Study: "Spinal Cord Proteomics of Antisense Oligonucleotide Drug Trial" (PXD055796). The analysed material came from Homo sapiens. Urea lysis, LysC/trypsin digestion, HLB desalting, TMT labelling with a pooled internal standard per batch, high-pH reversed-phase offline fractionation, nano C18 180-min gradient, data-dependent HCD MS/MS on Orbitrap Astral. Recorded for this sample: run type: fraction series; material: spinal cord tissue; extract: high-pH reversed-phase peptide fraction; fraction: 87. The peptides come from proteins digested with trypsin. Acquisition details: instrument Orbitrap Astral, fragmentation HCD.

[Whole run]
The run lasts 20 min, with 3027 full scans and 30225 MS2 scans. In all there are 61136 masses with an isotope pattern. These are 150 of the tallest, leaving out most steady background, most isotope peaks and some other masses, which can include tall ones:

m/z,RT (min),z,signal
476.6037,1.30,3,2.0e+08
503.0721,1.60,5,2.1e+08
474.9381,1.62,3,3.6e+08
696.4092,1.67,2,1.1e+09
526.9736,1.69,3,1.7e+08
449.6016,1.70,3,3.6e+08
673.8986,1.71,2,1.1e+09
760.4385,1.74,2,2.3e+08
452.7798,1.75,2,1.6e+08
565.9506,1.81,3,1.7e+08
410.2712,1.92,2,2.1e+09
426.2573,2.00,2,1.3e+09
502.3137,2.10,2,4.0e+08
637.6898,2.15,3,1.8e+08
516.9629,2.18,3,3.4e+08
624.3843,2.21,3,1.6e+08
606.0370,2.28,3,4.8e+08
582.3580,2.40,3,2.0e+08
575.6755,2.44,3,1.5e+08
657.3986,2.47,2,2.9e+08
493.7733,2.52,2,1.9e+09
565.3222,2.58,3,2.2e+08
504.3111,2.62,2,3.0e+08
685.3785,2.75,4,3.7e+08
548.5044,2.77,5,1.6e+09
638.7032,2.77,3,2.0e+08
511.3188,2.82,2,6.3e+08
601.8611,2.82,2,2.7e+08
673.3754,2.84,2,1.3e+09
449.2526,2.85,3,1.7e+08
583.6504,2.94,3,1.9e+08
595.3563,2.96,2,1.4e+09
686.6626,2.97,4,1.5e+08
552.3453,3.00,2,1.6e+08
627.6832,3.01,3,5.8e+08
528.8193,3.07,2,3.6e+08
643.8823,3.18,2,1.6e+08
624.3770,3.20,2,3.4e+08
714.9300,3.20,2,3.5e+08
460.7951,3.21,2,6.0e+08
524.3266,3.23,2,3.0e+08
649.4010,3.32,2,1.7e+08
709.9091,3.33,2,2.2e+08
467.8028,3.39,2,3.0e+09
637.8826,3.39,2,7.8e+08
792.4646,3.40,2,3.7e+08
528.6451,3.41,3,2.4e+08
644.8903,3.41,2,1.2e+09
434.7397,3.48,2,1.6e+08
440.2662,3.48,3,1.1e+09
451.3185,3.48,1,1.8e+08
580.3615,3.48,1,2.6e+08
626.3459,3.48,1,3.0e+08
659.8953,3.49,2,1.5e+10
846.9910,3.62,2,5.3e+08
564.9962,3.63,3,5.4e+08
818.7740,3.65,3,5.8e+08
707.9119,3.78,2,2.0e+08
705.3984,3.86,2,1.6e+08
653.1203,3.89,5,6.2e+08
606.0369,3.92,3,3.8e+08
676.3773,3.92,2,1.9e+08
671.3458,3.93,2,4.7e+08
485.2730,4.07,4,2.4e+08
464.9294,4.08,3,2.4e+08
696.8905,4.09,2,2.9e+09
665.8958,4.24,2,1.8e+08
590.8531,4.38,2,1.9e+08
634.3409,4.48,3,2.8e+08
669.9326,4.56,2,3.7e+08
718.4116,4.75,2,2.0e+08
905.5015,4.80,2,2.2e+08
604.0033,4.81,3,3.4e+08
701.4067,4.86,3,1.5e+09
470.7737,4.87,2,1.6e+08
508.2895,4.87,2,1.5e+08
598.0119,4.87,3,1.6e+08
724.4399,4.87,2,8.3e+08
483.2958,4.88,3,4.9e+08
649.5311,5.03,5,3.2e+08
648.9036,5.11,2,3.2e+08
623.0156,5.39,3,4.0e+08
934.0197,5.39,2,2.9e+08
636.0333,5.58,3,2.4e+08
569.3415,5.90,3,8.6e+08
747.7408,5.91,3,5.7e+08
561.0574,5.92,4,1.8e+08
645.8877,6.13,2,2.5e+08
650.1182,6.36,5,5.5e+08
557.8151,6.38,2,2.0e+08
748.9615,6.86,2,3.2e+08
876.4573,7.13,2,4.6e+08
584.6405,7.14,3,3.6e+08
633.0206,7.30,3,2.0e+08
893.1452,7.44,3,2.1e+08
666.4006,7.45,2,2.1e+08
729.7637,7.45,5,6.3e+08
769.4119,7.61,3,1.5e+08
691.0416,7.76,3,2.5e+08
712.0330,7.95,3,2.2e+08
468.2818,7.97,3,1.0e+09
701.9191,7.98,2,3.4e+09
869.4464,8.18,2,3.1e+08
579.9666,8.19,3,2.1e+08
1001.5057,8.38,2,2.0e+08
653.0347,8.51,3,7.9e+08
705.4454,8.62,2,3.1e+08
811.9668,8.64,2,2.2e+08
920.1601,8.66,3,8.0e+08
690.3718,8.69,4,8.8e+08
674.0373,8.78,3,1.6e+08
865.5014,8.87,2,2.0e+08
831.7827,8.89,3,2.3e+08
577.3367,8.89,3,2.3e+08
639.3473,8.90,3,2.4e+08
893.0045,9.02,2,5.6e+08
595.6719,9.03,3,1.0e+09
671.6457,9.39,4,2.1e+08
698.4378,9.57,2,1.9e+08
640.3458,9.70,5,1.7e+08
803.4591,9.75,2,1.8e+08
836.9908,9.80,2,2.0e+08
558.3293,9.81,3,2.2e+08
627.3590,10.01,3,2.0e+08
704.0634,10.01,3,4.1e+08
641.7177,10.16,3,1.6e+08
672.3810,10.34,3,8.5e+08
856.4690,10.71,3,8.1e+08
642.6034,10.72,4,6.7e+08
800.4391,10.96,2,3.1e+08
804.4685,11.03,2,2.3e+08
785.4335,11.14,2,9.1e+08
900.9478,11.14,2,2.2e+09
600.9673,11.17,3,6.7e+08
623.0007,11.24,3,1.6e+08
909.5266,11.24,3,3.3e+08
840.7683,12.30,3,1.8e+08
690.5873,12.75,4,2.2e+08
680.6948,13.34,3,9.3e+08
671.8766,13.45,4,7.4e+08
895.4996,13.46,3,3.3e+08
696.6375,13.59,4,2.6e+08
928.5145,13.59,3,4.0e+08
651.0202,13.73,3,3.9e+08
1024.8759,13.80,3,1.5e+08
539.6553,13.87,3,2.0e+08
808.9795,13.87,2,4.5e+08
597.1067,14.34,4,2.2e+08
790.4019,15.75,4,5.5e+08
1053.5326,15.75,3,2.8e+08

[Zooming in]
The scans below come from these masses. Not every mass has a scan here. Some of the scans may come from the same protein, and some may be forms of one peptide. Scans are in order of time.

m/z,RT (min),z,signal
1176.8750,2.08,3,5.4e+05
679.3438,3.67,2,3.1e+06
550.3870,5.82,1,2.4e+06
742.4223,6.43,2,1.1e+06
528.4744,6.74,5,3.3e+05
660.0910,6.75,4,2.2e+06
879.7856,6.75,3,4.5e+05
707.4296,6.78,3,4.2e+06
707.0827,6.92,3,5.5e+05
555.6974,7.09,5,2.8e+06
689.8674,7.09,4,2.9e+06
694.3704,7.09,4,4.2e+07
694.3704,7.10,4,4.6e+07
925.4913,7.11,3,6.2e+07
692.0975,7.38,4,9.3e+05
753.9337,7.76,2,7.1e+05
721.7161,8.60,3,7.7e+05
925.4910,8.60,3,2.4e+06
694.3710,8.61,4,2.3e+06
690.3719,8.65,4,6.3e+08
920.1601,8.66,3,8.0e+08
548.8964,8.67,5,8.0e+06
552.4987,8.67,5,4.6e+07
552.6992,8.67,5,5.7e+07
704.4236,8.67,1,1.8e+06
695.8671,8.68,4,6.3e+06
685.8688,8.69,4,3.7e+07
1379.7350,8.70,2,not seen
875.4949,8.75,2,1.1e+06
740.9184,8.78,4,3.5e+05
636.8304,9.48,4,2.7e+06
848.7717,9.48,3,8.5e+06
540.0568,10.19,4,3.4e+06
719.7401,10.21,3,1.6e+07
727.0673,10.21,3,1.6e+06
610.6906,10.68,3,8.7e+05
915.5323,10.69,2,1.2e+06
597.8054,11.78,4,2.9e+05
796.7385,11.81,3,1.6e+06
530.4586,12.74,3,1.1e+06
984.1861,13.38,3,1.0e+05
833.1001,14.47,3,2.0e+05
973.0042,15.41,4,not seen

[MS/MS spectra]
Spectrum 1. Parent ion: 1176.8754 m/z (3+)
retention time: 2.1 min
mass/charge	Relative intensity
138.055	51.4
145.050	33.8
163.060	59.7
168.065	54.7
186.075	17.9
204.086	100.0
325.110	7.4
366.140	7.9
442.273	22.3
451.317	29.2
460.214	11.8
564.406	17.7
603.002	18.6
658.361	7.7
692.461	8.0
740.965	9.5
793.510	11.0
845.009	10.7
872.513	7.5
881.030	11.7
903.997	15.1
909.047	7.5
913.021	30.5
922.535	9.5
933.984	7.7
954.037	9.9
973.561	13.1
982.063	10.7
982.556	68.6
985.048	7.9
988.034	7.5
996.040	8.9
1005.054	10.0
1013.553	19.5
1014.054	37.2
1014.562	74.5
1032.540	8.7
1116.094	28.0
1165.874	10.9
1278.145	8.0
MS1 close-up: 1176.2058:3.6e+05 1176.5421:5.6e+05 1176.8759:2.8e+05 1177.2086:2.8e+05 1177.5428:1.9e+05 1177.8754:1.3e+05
Ion assignments: none made
Peptide: no peptide assigned

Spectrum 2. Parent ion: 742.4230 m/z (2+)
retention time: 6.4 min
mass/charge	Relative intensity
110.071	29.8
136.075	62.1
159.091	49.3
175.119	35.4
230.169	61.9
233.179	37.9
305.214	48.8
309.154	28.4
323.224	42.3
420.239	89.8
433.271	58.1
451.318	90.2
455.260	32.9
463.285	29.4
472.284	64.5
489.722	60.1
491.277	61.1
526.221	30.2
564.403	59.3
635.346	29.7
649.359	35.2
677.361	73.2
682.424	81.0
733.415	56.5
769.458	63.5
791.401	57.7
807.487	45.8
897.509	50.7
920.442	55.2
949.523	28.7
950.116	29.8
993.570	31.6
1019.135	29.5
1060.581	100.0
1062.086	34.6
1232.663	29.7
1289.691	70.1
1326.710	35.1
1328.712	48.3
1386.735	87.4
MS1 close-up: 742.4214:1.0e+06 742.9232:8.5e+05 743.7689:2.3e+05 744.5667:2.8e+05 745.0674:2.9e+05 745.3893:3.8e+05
Ion assignments: y1 = 451.318; y2 = 564.403; y4 = 807.487; y5 = 993.570; b1 = 420.239; b2 = 491.277; b3 = 677.361; b4 = 791.401; b5 = 920.442; a2 = 463.285; a3 = 649.359; parent-H2O++ = 733.415; imm W = 159.091; cleaved tag = 305.214
Peptide: [TMTpro]-DAWNELK[TMTpro] [99%]

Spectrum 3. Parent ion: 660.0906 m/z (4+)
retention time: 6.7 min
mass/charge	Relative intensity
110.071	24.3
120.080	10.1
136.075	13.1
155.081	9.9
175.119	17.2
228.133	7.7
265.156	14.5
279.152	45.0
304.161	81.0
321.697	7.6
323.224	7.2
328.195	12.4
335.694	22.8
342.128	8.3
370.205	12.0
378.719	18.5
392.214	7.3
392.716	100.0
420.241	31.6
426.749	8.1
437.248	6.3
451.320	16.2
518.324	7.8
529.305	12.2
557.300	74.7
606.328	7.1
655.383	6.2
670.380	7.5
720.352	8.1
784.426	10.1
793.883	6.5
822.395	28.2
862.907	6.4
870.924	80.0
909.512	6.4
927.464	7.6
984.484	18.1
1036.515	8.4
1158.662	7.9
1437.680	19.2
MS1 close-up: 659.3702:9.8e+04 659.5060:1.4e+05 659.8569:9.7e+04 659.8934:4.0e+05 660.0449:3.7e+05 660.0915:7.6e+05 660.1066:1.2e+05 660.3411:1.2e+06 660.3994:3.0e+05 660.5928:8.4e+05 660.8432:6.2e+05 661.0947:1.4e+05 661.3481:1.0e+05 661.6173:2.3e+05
Ion assignments: y1 = 175.119; y2 = 304.161; y13++ = 720.352; y14++ = 793.883; y15++ = 822.395; y16++ = 870.924; y17++ = 927.464; y18++ = 984.484; b1 = 420.241; b2 = 557.300; b2++ = 279.152; b3 = 670.380; b3++ = 335.694; b4 = 784.426; b4++ = 392.716; y9-NH3 = 1036.515; a2 = 529.305; int(PG) = 155.081; int(IN) = 228.133; imm H = 110.071; imm F = 120.080
Peptide: [TMTpro]-DHINLPGFSGQNPLRGPNDER [99%]

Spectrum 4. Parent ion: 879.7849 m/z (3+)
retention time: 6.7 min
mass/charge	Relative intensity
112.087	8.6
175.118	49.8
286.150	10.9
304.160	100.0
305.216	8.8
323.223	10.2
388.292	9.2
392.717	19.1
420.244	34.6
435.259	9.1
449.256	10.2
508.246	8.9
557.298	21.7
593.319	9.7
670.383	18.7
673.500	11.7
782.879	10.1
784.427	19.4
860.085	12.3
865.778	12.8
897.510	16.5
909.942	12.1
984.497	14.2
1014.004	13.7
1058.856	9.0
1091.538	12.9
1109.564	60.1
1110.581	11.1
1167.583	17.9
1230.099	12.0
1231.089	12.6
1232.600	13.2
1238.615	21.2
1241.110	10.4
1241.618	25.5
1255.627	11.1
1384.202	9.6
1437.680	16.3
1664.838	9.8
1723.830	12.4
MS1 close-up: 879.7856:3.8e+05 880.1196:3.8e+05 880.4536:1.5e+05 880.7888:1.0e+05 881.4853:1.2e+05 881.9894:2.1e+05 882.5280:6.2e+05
Same neutral mass as scan 3, in a different charge state and at about the same time. The peaks in common include that scan's b1, b2, b3, b4, b4++, y1, y2 and y18++.
Ion assignments: y1 = 175.118; y2 = 304.160; y10 = 1167.583; y18++ = 984.497; y20++ = 1109.564; b1 = 420.244; b2 = 557.298; b3 = 670.383; b4 = 784.427; b4++ = 392.717; b5 = 897.510; b5++ = 449.256; y2-H2O = 286.150; y16-NH3 = 1723.830; b13-NH3 = 1664.838; imm R-NH3 = 112.087; cleaved tag = 305.216
Peptide: [TMTpro]-DHINLPGFSGQNPLRGPNDER [90%]

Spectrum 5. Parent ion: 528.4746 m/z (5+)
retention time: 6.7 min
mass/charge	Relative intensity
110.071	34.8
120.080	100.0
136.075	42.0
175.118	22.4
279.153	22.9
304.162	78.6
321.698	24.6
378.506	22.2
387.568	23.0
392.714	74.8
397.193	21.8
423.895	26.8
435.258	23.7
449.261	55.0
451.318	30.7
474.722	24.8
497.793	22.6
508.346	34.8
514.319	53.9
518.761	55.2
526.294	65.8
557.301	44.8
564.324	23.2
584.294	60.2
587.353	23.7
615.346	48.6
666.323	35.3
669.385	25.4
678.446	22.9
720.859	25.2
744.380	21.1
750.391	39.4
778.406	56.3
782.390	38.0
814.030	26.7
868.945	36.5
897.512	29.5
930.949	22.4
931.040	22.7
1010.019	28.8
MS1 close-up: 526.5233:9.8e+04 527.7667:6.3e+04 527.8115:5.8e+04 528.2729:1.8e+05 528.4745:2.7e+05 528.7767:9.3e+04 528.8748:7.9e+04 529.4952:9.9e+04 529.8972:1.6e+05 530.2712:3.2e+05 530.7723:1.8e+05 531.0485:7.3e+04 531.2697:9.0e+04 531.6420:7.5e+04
Ion assignments: y1 = 175.118; y2 = 304.162; y10++ = 584.294; b2 = 557.301; b2++ = 279.153; b4++ = 392.714; b5 = 897.512; b5++ = 449.261; b6++ = 497.793; b7++ = 526.294; y9-NH3++ = 518.761; imm H = 110.071; imm F = 120.080
Peptide: [TMTpro]-DHINLPGFSGQNPLRGPNDER via the M+1 peak [90%]

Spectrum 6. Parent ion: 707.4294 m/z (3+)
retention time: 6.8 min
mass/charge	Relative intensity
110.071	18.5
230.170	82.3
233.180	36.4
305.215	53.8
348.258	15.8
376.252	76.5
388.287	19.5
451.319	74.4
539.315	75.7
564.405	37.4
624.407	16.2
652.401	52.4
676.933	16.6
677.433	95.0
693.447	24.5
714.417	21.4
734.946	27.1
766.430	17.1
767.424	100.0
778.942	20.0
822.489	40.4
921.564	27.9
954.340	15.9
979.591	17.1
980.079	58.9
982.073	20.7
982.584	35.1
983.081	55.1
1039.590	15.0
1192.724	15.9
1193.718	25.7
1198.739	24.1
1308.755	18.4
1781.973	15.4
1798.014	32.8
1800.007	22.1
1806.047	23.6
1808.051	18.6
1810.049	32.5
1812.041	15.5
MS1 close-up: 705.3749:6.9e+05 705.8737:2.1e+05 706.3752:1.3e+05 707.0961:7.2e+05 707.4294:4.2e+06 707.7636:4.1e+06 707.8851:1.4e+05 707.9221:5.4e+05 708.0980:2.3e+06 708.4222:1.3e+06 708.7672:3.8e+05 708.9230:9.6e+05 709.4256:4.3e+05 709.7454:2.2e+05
Ion assignments: y1 = 451.319; y2 = 564.405; y3 = 693.447; y4 = 822.489; y5 = 921.564; y6++ = 677.433; y7++ = 734.946; b1 = 376.252; b2 = 539.315; b3 = 652.401; b4 = 767.424; b7++ = 714.417; b8++ = 778.942; a1 = 348.258; a3 = 624.407; cleaved tag = 305.215
Peptide: [TMTpro]-AYIN[Deamidated]K[TMTpro]VEELK[TMTpro] [99%]

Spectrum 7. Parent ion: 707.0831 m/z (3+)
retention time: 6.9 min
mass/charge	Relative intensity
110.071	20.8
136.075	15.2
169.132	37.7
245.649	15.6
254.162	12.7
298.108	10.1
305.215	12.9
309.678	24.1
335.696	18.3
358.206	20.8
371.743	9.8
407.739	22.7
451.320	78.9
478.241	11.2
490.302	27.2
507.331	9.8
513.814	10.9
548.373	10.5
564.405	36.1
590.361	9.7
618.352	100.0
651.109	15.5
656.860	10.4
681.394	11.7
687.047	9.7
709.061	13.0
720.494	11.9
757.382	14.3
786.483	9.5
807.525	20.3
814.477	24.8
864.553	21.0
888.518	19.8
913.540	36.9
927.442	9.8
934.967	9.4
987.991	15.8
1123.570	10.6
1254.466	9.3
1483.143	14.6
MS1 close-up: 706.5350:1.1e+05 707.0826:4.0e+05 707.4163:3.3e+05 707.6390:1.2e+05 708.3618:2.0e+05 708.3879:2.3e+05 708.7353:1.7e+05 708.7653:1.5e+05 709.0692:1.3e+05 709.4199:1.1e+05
Ion assignments: y1 = 451.320; y2 = 564.405; y4 = 720.494; y5 = 807.525; y6 = 864.553; b2 = 490.302; b3 = 618.352; b5 = 814.477; b6 = 913.540; a3 = 590.361; a5 = 786.483; cleaved tag = 305.215
Peptide: [TMTpro]-ANQPVVIDNGSGVIK[TMTpro] [99%]

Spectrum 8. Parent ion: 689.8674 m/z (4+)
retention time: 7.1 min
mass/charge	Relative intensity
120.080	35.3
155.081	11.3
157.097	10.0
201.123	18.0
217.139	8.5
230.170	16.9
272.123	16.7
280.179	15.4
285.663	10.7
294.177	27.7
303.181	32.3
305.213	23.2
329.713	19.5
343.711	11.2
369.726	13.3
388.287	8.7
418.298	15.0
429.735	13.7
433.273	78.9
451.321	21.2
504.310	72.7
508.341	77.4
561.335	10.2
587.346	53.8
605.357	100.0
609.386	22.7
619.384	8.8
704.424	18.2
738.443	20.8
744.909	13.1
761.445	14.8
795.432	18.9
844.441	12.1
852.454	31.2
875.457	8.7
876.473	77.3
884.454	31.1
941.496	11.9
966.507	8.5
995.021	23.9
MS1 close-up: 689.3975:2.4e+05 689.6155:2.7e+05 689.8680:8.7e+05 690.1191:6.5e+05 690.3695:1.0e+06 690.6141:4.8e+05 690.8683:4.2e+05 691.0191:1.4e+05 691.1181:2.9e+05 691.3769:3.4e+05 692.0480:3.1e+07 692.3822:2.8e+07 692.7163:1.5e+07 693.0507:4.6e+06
Ion assignments: y1 = 451.321; y2 = 508.341; y4 = 738.443; y4++ = 369.726; y13++ = 884.454; b1 = 433.273; b2 = 504.310; b3 = 605.357; b4 = 704.424; b5 = 761.445; b6 = 876.473; b3-H2O = 587.346; int(VG) = 157.097; int(TV) = 201.123; int(VGD) = 272.123; imm F = 120.080; cleaved tag = 305.213
Peptide: [TMTpro]-QATVGDINTERP[Oxidation]GMLDFT[Dehydrated]GK[TMTpro] [45%]; [TMTpro]-QATVGDINTERPGM[Oxidation]LDFT[Dehydrated]GK[TMTpro] [10%]; [TMTpro]-QATVGDINT[Dehydrated]ERPGM[Oxidation]LDFTGK[TMTpro] [10%]; [TMTpro]-QATVGDINTERPGM[Oxidation]LD[Dehydrated]FTGK[TMTpro] [5%]; something else [30%]
Too few site-determining ions to place the modification firmly.

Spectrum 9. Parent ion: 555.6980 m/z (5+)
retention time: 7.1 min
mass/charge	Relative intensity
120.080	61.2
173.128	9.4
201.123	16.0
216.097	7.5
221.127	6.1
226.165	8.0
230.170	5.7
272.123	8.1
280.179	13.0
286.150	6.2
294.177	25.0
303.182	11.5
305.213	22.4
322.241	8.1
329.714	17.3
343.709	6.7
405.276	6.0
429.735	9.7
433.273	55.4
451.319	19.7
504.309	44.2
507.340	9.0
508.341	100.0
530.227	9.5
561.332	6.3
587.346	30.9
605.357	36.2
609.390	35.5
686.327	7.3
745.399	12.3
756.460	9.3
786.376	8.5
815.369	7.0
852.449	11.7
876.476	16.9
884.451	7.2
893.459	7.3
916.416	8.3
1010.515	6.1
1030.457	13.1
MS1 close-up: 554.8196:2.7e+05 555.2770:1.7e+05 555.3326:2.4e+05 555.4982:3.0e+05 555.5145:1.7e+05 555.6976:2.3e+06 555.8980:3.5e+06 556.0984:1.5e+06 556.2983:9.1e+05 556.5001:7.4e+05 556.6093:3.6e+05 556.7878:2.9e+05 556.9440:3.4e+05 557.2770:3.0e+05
Ion assignments: y1 = 451.319; y1++ = 226.165; y2 = 508.341; y3 = 609.390; y4 = 756.460; y13++ = 893.459; b1 = 433.273; b2 = 504.309; b3 = 605.357; b6 = 876.476; b11++ = 745.399; y13-H2O++ = 884.451; b3-H2O = 587.346; a1 = 405.276; int(TV-CO) = 173.128; int(TV) = 201.123; int(NT) = 216.097; int(VGD) = 272.123; int(ER) = 286.150; int(PGM[Oxidation]LD) = 530.227; imm F = 120.080; cleaved tag = 305.213
Peptide: [TMTpro]-QATVGDINTERPGM[Oxidation]LDFTGK[TMTpro] [98%]

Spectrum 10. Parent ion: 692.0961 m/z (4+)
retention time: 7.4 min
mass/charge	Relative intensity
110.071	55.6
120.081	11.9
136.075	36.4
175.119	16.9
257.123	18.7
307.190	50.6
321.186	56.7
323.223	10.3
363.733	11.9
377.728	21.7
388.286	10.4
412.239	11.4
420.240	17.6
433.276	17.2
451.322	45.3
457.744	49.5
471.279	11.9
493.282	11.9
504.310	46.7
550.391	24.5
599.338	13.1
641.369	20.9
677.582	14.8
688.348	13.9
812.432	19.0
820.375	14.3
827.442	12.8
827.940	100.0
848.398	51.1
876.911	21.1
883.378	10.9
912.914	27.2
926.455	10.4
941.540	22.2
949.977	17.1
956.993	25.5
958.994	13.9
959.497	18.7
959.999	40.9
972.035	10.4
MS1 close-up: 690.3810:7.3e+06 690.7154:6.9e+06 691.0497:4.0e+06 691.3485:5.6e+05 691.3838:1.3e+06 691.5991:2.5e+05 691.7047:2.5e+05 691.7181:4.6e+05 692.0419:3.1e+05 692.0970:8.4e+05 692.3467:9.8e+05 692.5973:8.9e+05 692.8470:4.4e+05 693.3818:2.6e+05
Ion assignments: y1 = 451.322; y2 = 550.391; y5 = 941.540; y5++ = 471.279; y11++ = 820.375; y12++ = 876.911; y13++ = 926.455; b1 = 433.276; b2 = 504.310; b3 = 641.369; b3++ = 321.186; b4++ = 377.728; b5++ = 457.744; b8++ = 599.338; b12++ = 848.398; b13++ = 912.914; imm H = 110.071; imm Y = 136.075
Peptide: [TMTpro]-QAHLC[Carbamidomethyl]VLASNC[Carbamidomethyl]DEPMYVK[TMTpro] with a sodium ion in place of a proton (+21.982 Da); the site is not settled [90%]

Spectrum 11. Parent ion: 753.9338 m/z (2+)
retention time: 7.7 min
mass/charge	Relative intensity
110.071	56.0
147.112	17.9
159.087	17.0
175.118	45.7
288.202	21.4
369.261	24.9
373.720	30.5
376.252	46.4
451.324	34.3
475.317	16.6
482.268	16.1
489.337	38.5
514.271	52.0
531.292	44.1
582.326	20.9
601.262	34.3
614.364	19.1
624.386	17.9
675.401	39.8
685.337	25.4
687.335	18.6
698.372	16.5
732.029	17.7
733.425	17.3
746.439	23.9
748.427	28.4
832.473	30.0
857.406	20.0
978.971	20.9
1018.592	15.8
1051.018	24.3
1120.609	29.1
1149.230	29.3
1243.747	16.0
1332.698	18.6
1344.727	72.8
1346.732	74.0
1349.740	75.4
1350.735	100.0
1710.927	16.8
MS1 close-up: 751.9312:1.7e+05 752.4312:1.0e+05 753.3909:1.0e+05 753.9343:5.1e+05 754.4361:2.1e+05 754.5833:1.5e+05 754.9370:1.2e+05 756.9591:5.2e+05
Ion assignments: y1 = 175.118; y2 = 288.202; y7 = 832.473; b1 = 376.252; b2 = 489.337; b4 = 675.401; b5 = 746.439; b8 = 1120.609; y3-H2O = 369.261
Peptide: [TMTpro]-ALGEAC[Carbamidomethyl]TIVLR [99%]

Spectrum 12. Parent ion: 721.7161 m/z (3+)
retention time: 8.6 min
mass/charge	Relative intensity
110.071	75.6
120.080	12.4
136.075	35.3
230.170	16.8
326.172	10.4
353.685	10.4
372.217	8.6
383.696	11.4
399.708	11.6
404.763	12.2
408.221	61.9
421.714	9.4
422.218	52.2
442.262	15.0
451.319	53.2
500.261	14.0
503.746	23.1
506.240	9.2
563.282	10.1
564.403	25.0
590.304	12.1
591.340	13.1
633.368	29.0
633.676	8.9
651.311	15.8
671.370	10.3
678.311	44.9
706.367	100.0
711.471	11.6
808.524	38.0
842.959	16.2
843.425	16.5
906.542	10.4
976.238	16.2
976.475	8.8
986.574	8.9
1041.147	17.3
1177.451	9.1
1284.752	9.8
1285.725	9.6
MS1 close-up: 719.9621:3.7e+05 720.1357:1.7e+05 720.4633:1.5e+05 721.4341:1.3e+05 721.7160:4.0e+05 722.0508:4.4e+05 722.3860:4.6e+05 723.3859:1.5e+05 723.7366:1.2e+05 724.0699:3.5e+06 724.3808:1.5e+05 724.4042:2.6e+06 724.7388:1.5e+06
Ion assignments: y1 = 451.319; y2 = 564.403; y3 = 711.471; y4 = 808.524; y4++ = 404.763; b3 = 591.340; b4 = 706.367; b5 = 843.425; b5++ = 422.218; b6++ = 503.746; b9++ = 678.311; imm H = 110.071; imm F = 120.080; imm Y = 136.075
Peptide: [TMTpro]-ATNDHYFSDPFLK[TMTpro] [99%]

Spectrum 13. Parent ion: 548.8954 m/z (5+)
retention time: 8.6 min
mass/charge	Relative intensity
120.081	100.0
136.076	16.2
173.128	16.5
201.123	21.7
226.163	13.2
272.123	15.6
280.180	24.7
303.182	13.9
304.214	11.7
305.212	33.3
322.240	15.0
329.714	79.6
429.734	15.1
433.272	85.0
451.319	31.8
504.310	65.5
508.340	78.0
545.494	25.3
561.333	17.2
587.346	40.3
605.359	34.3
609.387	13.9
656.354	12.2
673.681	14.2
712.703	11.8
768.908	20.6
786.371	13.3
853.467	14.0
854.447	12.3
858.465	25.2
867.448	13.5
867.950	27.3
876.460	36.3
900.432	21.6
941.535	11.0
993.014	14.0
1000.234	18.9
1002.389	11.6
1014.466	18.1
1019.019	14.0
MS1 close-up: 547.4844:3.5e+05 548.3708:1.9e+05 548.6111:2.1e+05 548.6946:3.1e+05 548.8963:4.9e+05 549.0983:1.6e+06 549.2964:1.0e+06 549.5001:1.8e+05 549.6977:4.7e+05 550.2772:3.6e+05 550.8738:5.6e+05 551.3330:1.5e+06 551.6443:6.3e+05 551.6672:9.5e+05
Ion assignments: y1 = 451.319; y1++ = 226.163; y2 = 508.340; y3 = 609.387; y5 = 853.467; y11++ = 768.908; y16++ = 1019.019; y17+++ = 712.703; b1 = 433.272; b2 = 504.310; b3 = 605.359; b6 = 876.460; b16++ = 993.014; y13-H2O++ = 867.448; y13-NH3++ = 867.950; b3-H2O = 587.346; b6-H2O = 858.465; parent-NH3^5 = 545.494; int(TV-CO) = 173.128; int(TV) = 201.123; int(VGD) = 272.123; imm F = 120.081; cleaved tag = 305.212
Peptide: [TMTpro]-QATVGDINTERPGMLD[Dehydrated]FTGK[TMTpro] [30%]; something else [70%]

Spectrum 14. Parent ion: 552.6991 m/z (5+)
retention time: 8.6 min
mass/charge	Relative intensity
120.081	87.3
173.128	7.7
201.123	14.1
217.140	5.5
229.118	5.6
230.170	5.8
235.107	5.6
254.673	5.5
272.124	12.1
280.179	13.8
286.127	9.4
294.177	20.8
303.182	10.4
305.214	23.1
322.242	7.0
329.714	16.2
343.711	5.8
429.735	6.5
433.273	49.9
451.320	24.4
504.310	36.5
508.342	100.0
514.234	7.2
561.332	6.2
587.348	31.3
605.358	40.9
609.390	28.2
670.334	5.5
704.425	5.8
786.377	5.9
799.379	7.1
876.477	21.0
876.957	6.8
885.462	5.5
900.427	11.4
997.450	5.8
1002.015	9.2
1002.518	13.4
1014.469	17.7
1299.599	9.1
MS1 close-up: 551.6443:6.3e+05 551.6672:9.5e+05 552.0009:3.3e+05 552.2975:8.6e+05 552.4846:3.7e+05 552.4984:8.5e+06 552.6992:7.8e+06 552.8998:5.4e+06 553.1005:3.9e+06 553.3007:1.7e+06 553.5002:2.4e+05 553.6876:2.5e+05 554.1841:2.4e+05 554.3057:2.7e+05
Ion assignments: y1 = 451.320; y2 = 508.342; y2++ = 254.673; y3 = 609.390; y13++ = 885.462; b1 = 433.273; b2 = 504.310; b3 = 605.358; b4 = 704.425; b6 = 876.477; b16++ = 1002.015; y13-NH3++ = 876.957; b3-H2O = 587.348; int(TV-CO) = 173.128; int(TV) = 201.123; int(DI) = 229.118; int(VGD) = 272.124; int(PGMLD) = 514.234; imm F = 120.081; cleaved tag = 305.214; b16++ isotope = 1002.518
Peptide: [TMTpro]-QATVGDINTERPGMLDFTGK[TMTpro] via the M+1 peak [99%]

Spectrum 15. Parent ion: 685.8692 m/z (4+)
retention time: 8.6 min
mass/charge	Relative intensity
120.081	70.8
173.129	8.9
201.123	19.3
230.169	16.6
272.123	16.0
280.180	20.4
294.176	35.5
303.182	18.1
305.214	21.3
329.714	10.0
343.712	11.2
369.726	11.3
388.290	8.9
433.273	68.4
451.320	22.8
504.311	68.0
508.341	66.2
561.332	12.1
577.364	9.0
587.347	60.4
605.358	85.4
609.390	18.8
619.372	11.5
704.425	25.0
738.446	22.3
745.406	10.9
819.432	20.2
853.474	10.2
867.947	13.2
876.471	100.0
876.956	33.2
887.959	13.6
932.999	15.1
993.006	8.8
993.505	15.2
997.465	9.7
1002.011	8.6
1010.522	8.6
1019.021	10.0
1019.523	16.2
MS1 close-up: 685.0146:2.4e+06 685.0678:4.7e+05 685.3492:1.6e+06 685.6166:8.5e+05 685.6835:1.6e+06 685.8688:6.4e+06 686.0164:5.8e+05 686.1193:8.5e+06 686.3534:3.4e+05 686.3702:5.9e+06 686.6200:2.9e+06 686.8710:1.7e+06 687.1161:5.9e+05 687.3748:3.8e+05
Ion assignments: y1 = 451.320; y2 = 508.341; y4 = 738.446; y4++ = 369.726; y5 = 853.474; y12++ = 819.432; y14++ = 932.999; y16++ = 1019.021; b1 = 433.273; b2 = 504.311; b3 = 605.358; b4 = 704.425; b6 = 876.471; b11++ = 745.406; b14++ = 887.959; b16++ = 1002.011; y13-NH3++ = 867.947; b3-H2O = 587.347; b16-H2O++ = 993.006; b16-NH3++ = 993.505; a3 = 577.364; int(TV-CO) = 173.129; int(TV) = 201.123; int(VGD) = 272.123; imm F = 120.081; cleaved tag = 305.214; y16++ isotope = 1019.523
Peptide: [TMTpro]-QATVGDINTERPGMLDFT[Dehydrated]GK[TMTpro] [30%]; [TMTpro]-QATVGDINTERPGMLD[Dehydrated]FTGK[TMTpro] [25%]; something else [45%]
Too few site-determining ions to place the modification firmly.

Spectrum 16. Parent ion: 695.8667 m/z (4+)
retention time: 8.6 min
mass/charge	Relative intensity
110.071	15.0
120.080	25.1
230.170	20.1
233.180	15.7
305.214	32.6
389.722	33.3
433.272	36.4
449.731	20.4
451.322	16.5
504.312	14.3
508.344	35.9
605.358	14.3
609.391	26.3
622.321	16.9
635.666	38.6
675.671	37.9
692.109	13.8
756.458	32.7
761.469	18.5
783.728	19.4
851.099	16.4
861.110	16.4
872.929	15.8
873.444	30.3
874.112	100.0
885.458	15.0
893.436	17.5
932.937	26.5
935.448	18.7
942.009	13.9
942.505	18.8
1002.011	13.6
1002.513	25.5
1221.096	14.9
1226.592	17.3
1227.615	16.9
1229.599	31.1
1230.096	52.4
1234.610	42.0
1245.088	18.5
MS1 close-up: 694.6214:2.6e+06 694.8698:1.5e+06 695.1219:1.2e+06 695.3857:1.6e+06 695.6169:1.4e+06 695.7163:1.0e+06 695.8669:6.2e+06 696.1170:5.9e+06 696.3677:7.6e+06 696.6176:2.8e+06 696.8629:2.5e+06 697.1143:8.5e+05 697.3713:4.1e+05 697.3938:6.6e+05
Ion assignments: y1 = 451.322; y2 = 508.344; y3 = 609.391; y4 = 756.458; y13++ = 885.458; y14++ = 942.009; b1 = 433.272; b2 = 504.312; b3 = 605.358; y15-NH3++ = 1002.011; imm F = 120.080; cleaved tag = 305.214; y14++ isotope = 942.505; y15-NH3++ isotope = 1002.513
Peptide: [TMTpro]-QATVGDINTERPGMLDFTGK[TMTpro] and a sodium ion in place of a proton (+21.982 Da), position not fixed by the fragments [40%]; something else [60%]

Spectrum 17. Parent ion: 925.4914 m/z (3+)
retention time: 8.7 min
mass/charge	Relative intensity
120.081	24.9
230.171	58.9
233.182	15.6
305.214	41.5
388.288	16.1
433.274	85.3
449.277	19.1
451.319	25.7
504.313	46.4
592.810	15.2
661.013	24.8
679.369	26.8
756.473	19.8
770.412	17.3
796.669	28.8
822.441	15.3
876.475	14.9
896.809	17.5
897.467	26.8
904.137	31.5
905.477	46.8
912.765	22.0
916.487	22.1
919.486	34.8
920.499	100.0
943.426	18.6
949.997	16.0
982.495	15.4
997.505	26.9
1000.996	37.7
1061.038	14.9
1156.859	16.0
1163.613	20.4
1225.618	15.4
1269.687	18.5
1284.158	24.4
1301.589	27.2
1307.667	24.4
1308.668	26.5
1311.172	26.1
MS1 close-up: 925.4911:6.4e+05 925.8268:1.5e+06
The same neutral mass as scan 9, in a different charge state, but 2 min later. Shared peaks include that scan's b1, b2, b6 and y1.
Ion assignments: y1 = 451.319; y14++ = 949.997; b1 = 433.274; b2 = 504.313; b6 = 876.475; b13++ = 822.441; b16-H2O++ = 1000.996; parent-H2O+++ = 919.486; imm F = 120.081; cleaved tag = 305.214
Peptide: [TMTpro]-QATVGDINTERPGM[Oxidation]LDFTGK[TMTpro] [90%]

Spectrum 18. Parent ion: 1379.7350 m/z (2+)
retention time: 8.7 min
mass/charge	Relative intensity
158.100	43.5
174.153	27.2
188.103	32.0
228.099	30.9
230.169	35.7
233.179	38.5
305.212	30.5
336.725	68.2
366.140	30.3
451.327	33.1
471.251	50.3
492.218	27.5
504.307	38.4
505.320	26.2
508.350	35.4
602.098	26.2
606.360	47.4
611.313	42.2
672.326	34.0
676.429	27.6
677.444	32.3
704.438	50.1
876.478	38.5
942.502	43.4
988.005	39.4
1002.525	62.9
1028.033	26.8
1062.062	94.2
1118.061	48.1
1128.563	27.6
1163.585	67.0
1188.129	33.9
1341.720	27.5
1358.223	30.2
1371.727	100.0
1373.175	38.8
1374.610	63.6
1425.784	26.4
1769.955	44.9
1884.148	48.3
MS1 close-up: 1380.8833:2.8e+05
Relative to scan 17, this peptide measures about 16.00 Da lighter. The peaks in common include scan 17's b2, b6 and y1.
Ion assignments: y1 = 451.327; y2 = 508.350; y10 = 1425.784; y16++ = 1028.033; y19++ = 1163.585; b2 = 504.307; b4 = 704.438; b6 = 876.478; a4 = 676.429
Peptide: [TMTpro]-QATVGDINTERPGMLDFTGK[TMTpro] [90%]

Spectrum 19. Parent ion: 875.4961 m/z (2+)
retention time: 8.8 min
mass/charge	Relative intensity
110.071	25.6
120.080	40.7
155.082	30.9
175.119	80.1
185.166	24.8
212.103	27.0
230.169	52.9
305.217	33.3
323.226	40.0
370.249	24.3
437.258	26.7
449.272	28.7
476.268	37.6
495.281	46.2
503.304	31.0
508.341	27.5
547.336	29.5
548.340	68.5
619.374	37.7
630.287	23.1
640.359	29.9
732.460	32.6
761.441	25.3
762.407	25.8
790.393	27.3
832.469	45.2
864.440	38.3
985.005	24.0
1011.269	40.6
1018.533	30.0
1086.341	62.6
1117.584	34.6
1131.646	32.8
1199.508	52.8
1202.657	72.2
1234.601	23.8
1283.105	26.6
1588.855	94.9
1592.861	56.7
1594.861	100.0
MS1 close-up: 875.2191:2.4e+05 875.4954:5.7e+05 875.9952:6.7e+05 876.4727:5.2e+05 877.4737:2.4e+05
Against scan 11, the neutral mass is about 243.12 Da heavier. The peaks in common include scan 11's y1 and y7. Shifted by that mass: scan 11's b1 to 619.374 (b4 here), b2 to 732.460 (b5 here).
Ion assignments: y1 = 175.119; y6 = 761.441; y7 = 832.469; y9 = 1018.533; y11 = 1202.657; b2 = 449.272; b3 = 548.340; b4 = 619.374; b5 = 732.460; y3-NH3 = 370.249; cleaved tag = 305.217
Peptide: [TMTpro]-SGVALGEAC[Carbamidomethyl]TIVLR [99%]

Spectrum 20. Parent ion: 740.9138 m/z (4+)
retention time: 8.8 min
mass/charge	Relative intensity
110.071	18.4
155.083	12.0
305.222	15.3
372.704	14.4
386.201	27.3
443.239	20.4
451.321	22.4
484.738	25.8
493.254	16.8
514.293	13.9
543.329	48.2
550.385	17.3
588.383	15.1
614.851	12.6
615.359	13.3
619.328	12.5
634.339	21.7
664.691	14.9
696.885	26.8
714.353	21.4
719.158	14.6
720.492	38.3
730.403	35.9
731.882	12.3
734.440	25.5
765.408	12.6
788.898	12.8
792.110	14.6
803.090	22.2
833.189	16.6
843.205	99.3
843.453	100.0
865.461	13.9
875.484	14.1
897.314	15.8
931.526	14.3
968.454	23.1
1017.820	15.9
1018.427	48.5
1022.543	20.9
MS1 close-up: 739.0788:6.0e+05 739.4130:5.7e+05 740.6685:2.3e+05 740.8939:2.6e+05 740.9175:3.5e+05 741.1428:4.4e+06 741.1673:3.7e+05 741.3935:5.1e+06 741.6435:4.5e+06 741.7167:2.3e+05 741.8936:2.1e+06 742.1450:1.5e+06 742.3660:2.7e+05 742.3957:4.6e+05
Ion assignments: y1 = 451.321; y2 = 550.385; y4 = 720.492; y12++ = 875.484; b3 = 634.339; b4++ = 386.201; imm H = 110.071
Peptide: [TMTpro]-AEEHRGLLSIRYPM[Oxidation]EHGIVK[TMTpro] via the M+1 peak [25%]; [TMTpro]-AEEHR[Deamidated]GLLSIRYPM[Oxidation]EHGIVK[TMTpro] [10%]; something else [65%]
The 1 Da shift has two readings: isotope or deamidation.

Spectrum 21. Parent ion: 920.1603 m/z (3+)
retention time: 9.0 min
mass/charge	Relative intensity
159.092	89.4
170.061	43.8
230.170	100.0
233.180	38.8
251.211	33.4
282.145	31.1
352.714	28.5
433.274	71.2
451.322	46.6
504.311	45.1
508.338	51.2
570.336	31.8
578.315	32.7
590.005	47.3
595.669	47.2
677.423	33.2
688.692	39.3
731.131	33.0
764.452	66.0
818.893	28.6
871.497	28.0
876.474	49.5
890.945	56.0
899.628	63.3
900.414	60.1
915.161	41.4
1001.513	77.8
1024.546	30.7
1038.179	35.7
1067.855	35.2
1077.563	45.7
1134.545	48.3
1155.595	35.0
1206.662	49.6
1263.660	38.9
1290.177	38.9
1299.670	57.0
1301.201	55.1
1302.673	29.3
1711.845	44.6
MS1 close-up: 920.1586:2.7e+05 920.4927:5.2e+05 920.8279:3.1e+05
Same neutral mass as scan 18, in a different charge state and at about the same time. Recurring here: that scan's b2, b6, y1 and y2.
Ion assignments: y1 = 451.322; y2 = 508.338; y5 = 871.497; y17++ = 1077.563; b1 = 433.274; b2 = 504.311; b6 = 876.474; y8-NH3 = 1155.595; y8-NH3++ = 578.315
Peptide: [TMTpro]-QATVGDINTERPGMLDFTGK[TMTpro] [90%]

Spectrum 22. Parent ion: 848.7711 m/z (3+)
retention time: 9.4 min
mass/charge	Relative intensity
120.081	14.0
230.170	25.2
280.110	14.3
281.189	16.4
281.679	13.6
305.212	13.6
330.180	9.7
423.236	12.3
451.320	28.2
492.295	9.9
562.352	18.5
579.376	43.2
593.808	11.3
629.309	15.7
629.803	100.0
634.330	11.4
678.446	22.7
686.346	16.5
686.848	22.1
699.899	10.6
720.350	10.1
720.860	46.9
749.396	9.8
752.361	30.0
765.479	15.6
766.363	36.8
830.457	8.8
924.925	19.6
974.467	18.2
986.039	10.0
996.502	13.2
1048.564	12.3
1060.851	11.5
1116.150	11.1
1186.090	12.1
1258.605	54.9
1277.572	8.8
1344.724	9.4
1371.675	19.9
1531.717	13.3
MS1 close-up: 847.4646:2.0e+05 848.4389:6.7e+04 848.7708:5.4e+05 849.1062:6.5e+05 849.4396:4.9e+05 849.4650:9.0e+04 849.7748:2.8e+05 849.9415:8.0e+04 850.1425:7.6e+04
Ion assignments: y1 = 451.320; y2 = 579.376; y3 = 678.446; y4 = 765.479; b6 = 996.502; b8 = 1258.605; b8++ = 629.803; b9 = 1371.675; b9++ = 686.346; b10 = 1531.717; b10++ = 766.363; y2-NH3 = 562.352; y2-NH3++ = 281.679; b13-H2O++ = 924.925; b14-H2O++ = 974.467; imm F = 120.081; cleaved tag = 305.212; b9++ isotope = 686.848
Peptide: [TMTpro]-RDAGYEFDIC[Carbamidomethyl]FTSVQK[TMTpro] [99%]

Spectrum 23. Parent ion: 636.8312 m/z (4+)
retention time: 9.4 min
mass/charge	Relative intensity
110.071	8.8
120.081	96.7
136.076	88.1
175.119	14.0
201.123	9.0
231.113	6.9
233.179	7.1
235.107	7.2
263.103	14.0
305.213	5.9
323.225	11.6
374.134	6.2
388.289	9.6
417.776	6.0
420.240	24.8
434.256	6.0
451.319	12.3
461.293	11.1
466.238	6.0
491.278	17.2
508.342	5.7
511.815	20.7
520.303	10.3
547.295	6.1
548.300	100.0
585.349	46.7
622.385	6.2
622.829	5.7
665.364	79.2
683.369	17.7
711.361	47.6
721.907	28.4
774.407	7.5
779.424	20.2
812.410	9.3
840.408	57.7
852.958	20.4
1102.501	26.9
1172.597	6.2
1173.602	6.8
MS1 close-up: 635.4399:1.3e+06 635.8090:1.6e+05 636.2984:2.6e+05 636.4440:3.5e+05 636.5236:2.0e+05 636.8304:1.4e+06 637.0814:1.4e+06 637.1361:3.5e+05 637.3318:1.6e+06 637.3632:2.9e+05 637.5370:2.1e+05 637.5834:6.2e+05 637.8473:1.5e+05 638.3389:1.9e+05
Ion assignments: y1 = 175.119; y4++ = 417.776; y5++ = 461.293; y6++ = 511.815; y7++ = 585.349; y8++ = 665.364; y9++ = 721.907; y10++ = 779.424; y11++ = 852.958; b1 = 420.240; b2 = 491.278; b3 = 548.300; b4 = 711.361; b5 = 840.408; b7 = 1102.501; a3 = 520.303; a4 = 683.369; a5 = 812.410; int(FD-CO) = 235.107; int(FD) = 263.103; imm F = 120.081; imm Y = 136.076; cleaved tag = 305.213
Peptide: [TMTpro]-DAGYEFDIC[Carbamidomethyl]FTSVQK[TMTpro]R [99%]

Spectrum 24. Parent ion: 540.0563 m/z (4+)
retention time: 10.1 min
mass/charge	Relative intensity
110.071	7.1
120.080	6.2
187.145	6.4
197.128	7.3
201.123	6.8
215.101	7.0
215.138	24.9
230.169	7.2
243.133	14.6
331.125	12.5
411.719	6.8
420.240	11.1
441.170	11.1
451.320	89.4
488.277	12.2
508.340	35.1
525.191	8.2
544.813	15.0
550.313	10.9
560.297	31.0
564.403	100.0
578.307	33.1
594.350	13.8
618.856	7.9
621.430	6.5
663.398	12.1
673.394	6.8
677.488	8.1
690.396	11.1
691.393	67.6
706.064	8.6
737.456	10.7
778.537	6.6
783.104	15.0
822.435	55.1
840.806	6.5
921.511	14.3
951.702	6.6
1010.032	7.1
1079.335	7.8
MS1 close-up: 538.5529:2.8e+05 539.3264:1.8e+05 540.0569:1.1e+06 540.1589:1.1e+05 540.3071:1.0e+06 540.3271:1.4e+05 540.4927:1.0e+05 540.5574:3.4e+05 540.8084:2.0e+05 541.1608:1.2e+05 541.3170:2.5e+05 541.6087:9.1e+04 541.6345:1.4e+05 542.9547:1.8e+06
Ion assignments: y1 = 451.320; y2 = 564.403; y3 = 677.488; y4 = 778.537; y9++ = 618.856; b1 = 420.240; b3 = 578.307; b4 = 691.393; b5 = 822.435; b6 = 921.511; b3-H2O = 560.297; a3 = 550.313; a4 = 663.398; int(TI-CO) = 187.145; int(TI-H2O) = 197.128; int(SL) = 201.123; int(TI) = 215.138; int(TND) = 331.125
Peptide: [TMTpro]-DASLMVTNDGATILK[TMTpro] [99%]

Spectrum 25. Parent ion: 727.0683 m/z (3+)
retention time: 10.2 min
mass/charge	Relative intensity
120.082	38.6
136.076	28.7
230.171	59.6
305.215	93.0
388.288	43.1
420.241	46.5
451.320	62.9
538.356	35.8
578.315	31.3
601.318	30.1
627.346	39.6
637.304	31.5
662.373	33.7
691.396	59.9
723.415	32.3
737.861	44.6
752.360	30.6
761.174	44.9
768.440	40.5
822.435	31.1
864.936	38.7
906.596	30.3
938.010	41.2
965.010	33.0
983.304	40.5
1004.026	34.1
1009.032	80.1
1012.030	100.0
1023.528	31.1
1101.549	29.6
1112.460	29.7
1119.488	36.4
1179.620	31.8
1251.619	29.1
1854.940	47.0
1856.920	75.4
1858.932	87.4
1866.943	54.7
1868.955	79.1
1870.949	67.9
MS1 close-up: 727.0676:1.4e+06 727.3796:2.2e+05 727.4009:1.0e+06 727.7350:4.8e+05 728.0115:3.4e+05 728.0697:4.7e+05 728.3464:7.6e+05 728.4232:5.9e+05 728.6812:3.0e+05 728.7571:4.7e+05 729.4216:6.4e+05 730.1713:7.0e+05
Ion assignments: y1 = 451.320; y6 = 906.596; b1 = 420.241; b3 = 578.315; b4 = 691.396; b5 = 822.435; cleaved tag = 305.215
Peptide: [TMTpro]-DASLMVTNDGATILK[TMTpro] with a sodium ion in place of a proton (+21.982 Da); the site is not settled [40%]; something else [60%]

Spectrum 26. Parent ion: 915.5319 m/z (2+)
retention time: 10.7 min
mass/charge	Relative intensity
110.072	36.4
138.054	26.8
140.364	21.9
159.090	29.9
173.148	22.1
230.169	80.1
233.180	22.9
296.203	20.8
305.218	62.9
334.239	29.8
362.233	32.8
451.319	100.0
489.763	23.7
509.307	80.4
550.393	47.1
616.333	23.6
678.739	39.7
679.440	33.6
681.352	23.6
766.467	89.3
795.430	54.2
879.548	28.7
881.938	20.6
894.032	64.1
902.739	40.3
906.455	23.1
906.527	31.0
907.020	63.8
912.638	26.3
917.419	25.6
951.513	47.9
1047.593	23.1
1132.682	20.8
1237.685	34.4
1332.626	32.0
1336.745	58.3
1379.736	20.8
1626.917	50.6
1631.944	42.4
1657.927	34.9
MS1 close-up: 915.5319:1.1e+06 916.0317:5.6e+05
Ion assignments: y1 = 451.319; y2 = 550.393; y3 = 679.440; y4 = 766.467; y5 = 879.548; b1 = 362.233; b2 = 509.307; b4 = 681.352; b6 = 951.513; b10 = 1379.736; y7-NH3 = 1132.682; b7-NH3 = 1047.593; a1 = 334.239; parent-H2O++ = 906.527; parent-NH3++ = 907.020
Peptide: [TMTpro]-GFGDR[Deamidated]LLSEVK[TMTpro] [90%]

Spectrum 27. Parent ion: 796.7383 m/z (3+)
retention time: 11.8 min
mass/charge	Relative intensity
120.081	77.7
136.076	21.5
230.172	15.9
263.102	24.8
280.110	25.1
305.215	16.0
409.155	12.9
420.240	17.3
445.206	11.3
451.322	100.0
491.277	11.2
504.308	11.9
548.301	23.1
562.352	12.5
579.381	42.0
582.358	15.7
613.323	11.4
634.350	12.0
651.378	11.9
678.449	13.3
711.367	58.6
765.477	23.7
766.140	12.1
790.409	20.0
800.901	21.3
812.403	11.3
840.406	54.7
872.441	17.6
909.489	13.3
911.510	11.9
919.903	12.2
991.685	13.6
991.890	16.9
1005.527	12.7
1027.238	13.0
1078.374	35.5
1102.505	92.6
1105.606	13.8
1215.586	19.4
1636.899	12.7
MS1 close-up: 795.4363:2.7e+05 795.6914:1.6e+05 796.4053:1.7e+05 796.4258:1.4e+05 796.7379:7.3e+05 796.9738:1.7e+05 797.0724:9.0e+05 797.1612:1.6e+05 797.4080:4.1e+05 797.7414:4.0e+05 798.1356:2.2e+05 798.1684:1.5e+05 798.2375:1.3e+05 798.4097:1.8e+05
Against scan 22, the neutral mass is about 156.10 Da lighter. Shared peaks include that scan's y1, y2, y3 and y4. Shifted by that mass: scan 22's b6 to 840.406 (b5 here), b8 to 1102.505 (b7 here), b9 to 1215.586 (b8 here).
Ion assignments: y1 = 451.322; y2 = 579.381; y3 = 678.449; y4 = 765.477; b1 = 420.240; b2 = 491.277; b3 = 548.301; b4 = 711.367; b5 = 840.406; b7 = 1102.505; b8 = 1215.586; y2-NH3 = 562.352; int(FD) = 263.102; int(C[Carbamidomethyl]FT) = 409.155; imm F = 120.081; imm Y = 136.076; cleaved tag = 305.215
Peptide: [TMTpro]-DAGYEFDIC[Carbamidomethyl]FTSVQK[TMTpro] [99%]

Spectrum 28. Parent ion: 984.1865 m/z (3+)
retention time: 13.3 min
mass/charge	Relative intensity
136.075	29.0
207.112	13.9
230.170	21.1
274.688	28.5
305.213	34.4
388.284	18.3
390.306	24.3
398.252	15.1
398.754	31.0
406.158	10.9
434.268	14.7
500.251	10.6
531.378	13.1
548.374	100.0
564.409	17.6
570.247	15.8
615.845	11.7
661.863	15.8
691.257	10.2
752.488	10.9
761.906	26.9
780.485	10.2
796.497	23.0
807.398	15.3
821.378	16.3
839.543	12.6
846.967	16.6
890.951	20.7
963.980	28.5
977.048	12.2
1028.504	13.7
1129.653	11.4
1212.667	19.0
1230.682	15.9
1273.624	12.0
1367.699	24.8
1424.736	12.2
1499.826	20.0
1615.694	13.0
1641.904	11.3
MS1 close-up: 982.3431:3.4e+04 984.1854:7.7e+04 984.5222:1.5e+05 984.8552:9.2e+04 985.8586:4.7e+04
Ion assignments: y2 = 548.374; y2++ = 274.688; b4 = 796.497; b4++ = 398.754; b5++ = 434.268; b8 = 1230.682; b8++ = 615.845; b13++ = 963.980; b14++ = 1028.504; b8-H2O = 1212.667; b12-NH3++ = 890.951; a1 = 390.306; int(EFE) = 406.158; imm Y = 136.075; cleaved tag = 305.213
Peptide: [TMTpro]-LHQLAFDTYQEFEEAYIPK[TMTpro] [90%]

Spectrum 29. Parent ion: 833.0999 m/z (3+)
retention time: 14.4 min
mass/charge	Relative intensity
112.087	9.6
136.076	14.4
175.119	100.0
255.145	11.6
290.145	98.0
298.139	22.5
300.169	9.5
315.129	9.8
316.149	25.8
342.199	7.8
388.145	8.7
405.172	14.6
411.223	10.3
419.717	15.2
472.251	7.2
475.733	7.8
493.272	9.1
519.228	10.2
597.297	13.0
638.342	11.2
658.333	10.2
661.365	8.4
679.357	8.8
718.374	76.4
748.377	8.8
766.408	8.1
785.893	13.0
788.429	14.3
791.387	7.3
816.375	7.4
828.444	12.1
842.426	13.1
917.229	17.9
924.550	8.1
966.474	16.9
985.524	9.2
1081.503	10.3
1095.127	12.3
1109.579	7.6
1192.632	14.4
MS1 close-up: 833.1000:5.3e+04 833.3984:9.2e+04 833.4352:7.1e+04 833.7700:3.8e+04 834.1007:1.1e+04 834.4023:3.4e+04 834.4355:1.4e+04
Ion assignments: y1 = 175.119; y4 = 472.251; y5 = 658.333; y7 = 828.444; y13++ = 766.408; b4 = 679.357; b7 = 966.474; y2-NH3 = 255.145; b5-H2O = 748.377; int(EAP) = 298.139; int(AEN) = 315.129; imm R-NH3 = 112.087; imm Y = 136.076
Peptide: [TMTpro]-ADTSSAENILYTVGLWEAPR [90%]

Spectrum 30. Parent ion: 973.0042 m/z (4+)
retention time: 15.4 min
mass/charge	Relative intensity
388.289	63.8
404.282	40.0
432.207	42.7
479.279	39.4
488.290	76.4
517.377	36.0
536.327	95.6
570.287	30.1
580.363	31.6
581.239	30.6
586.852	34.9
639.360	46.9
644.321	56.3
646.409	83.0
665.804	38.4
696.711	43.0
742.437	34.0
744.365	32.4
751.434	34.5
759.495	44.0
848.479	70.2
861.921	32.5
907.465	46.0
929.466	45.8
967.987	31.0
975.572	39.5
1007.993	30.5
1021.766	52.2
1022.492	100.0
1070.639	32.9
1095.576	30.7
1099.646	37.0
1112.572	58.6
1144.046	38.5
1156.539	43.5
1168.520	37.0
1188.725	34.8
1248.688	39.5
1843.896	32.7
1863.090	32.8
Ion assignments: y2 = 580.363; y4 = 751.434; y5 = 848.479; y10++ = 744.365; y16++ = 1022.492; b1 = 404.282; b3 = 646.409; b4 = 759.495; b6 = 975.572; b7-H2O = 1070.639
Peptide: [TMTpro]-VLELDTLVDNLSIDPSSGDIWVGC[Carbamidomethyl]HPNGQ[Deamidated]K[TMTpro] via the M+1 peak [50%]; [TMTpro]-VLELDTLVDNLSIDPSSGDIWVGC[Carbamidomethyl]HPN[Deamidated]GQK[TMTpro] via the M+1 peak [35%]; something else [15%]

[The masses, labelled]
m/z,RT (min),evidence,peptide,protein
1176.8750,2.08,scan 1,unassigned,-
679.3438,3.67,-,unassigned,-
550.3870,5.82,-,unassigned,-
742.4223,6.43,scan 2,[TMTpro]-DAWNELK[TMTpro],DBI
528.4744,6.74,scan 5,[TMTpro]-DHINLPGFSGQNPLRGPNDER via the M+1 peak,PNP
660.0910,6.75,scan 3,[TMTpro]-DHINLPGFSGQNPLRGPNDER,PNP
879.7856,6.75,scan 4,[TMTpro]-DHINLPGFSGQNPLRGPNDER,PNP
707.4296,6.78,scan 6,[TMTpro]-AYIN[Deamidated]K[TMTpro]VEELK[TMTpro],DBI
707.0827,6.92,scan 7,[TMTpro]-ANQPVVIDNGSGVIK[TMTpro],ACTR1A (or a close relative)
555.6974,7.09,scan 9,[TMTpro]-QATVGDINTERPGM[Oxidation]LDFTGK[TMTpro],DBI
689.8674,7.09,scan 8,[TMTpro]-QATVGDINTERP[Oxidation]GMLDFT[Dehydrated]GK[TMTpro] (only a guess),"DBI, if the peptide is right"
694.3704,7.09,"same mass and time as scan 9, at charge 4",[TMTpro]-QATVGDINTERPGM[Oxidation]LDFTGK[TMTpro],DBI
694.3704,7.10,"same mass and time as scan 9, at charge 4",[TMTpro]-QATVGDINTERPGM[Oxidation]LDFTGK[TMTpro],DBI
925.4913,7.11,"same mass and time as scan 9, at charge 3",[TMTpro]-QATVGDINTERPGM[Oxidation]LDFTGK[TMTpro],DBI
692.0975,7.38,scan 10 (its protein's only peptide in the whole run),"[TMTpro]-QAHLC[Carbamidomethyl]VLASNC[Carbamidomethyl]DEPMYVK[TMTpro] and a sodium ion in place of a proton (+21.982 Da), position not fixed by the fragments",RPS12 (rests on one peptide)
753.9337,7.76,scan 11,[TMTpro]-ALGEAC[Carbamidomethyl]TIVLR,CCT2
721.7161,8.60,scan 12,[TMTpro]-ATNDHYFSDPFLK[TMTpro],PON2
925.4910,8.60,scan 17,[TMTpro]-QATVGDINTERPGM[Oxidation]LDFTGK[TMTpro],DBI
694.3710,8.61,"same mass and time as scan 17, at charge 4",[TMTpro]-QATVGDINTERPGM[Oxidation]LDFTGK[TMTpro],DBI
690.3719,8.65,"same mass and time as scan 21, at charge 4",[TMTpro]-QATVGDINTERPGMLDFTGK[TMTpro],DBI
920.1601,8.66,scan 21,[TMTpro]-QATVGDINTERPGMLDFTGK[TMTpro],DBI
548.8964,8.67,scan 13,[TMTpro]-QATVGDINTERPGMLD[Dehydrated]FTGK[TMTpro] (only a guess),"DBI, if the peptide is right"
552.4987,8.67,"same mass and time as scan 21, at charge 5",[TMTpro]-QATVGDINTERPGMLDFTGK[TMTpro],DBI
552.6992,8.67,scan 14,[TMTpro]-QATVGDINTERPGMLDFTGK[TMTpro] via the M+1 peak,DBI
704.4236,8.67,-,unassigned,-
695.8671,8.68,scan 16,[TMTpro]-QATVGDINTERPGMLDFTGK[TMTpro] with a sodium ion in place of a proton (+21.982 Da) (unlocalised) (only a guess),"DBI, if the peptide is right"
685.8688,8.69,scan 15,[TMTpro]-QATVGDINTERPGMLDFT[Dehydrated]GK[TMTpro] (only a guess),"DBI, if the peptide is right"
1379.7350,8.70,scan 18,[TMTpro]-QATVGDINTERPGMLDFTGK[TMTpro],DBI
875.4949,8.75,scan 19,[TMTpro]-SGVALGEAC[Carbamidomethyl]TIVLR,CCT2
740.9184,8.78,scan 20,[TMTpro]-AEEHRGLLSIRYPM[Oxidation]EHGIVK[TMTpro] via the M+1 peak (only a guess),"ACTR1A, if the peptide is right"
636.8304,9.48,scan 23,[TMTpro]-DAGYEFDIC[Carbamidomethyl]FTSVQK[TMTpro]R,PGAM1
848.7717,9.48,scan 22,[TMTpro]-RDAGYEFDIC[Carbamidomethyl]FTSVQK[TMTpro],PGAM1
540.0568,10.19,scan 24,[TMTpro]-DASLMVTNDGATILK[TMTpro],CCT2
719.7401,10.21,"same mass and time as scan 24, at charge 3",[TMTpro]-DASLMVTNDGATILK[TMTpro],CCT2
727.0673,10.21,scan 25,[TMTpro]-DASLMVTNDGATILK[TMTpro] with a sodium ion in place of a proton (+21.982 Da) (unlocalised) (only a guess),"CCT2, if the peptide is right"
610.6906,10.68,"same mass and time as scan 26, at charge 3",[TMTpro]-GFGDR[Deamidated]LLSEVK[TMTpro],ACTR1A (or a close relative)
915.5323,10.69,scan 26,[TMTpro]-GFGDR[Deamidated]LLSEVK[TMTpro],ACTR1A (or a close relative)
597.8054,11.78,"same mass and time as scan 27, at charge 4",[TMTpro]-DAGYEFDIC[Carbamidomethyl]FTSVQK[TMTpro],PGAM1
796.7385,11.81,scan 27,[TMTpro]-DAGYEFDIC[Carbamidomethyl]FTSVQK[TMTpro],PGAM1
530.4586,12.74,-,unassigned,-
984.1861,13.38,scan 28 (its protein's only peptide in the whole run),[TMTpro]-LHQLAFDTYQEFEEAYIPK[TMTpro],GH1 (rests on one peptide)
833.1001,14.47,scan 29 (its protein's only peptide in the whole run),[TMTpro]-ADTSSAENILYTVGLWEAPR,SHROOM2 (rests on one peptide)
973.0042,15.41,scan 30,[TMTpro]-VLELDTLVDNLSIDPSSGDIWVGC[Carbamidomethyl]HPNGQ[Deamidated]K[TMTpro] via the M+1 peak (uncertain),PON2

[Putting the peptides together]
- Scans 2, 6, 9, 14, 17, 18 and 21: 3 peptides of Acyl-CoA-binding protein (DBI, P07108). These scans cover residues 34-53, 57-63 and 73-82 of its 87 residues. Scans 8, 13, 15 and 16 may belong here too.
- Scans 7 and 26: 2 peptides of Alpha-centractin (ACTR1A, P61163). These scans cover residues 8-22 and 309-319 of its 376 residues. Each could also come from a close relative. Scan 20 may belong here too.
- Scans 11, 19 and 24: 3 peptides of T-complex protein 1 subunit beta (CCT2, P78371). These scans cover residues 58-72 and 363-376 of its 535 residues. Scan 25 may belong here too.
- Scans 12 and 30: 2 peptides of Serum paraoxonase/arylesterase 2 (PON2, Q15165). These scans cover residues 179-191 and 260-289 of its 354 residues.
- Scans 22, 23 and 27: 3 peptides of Phosphoglycerate mutase 1 (PGAM1, P18669). These scans cover residues 46-62 of its 254 residues.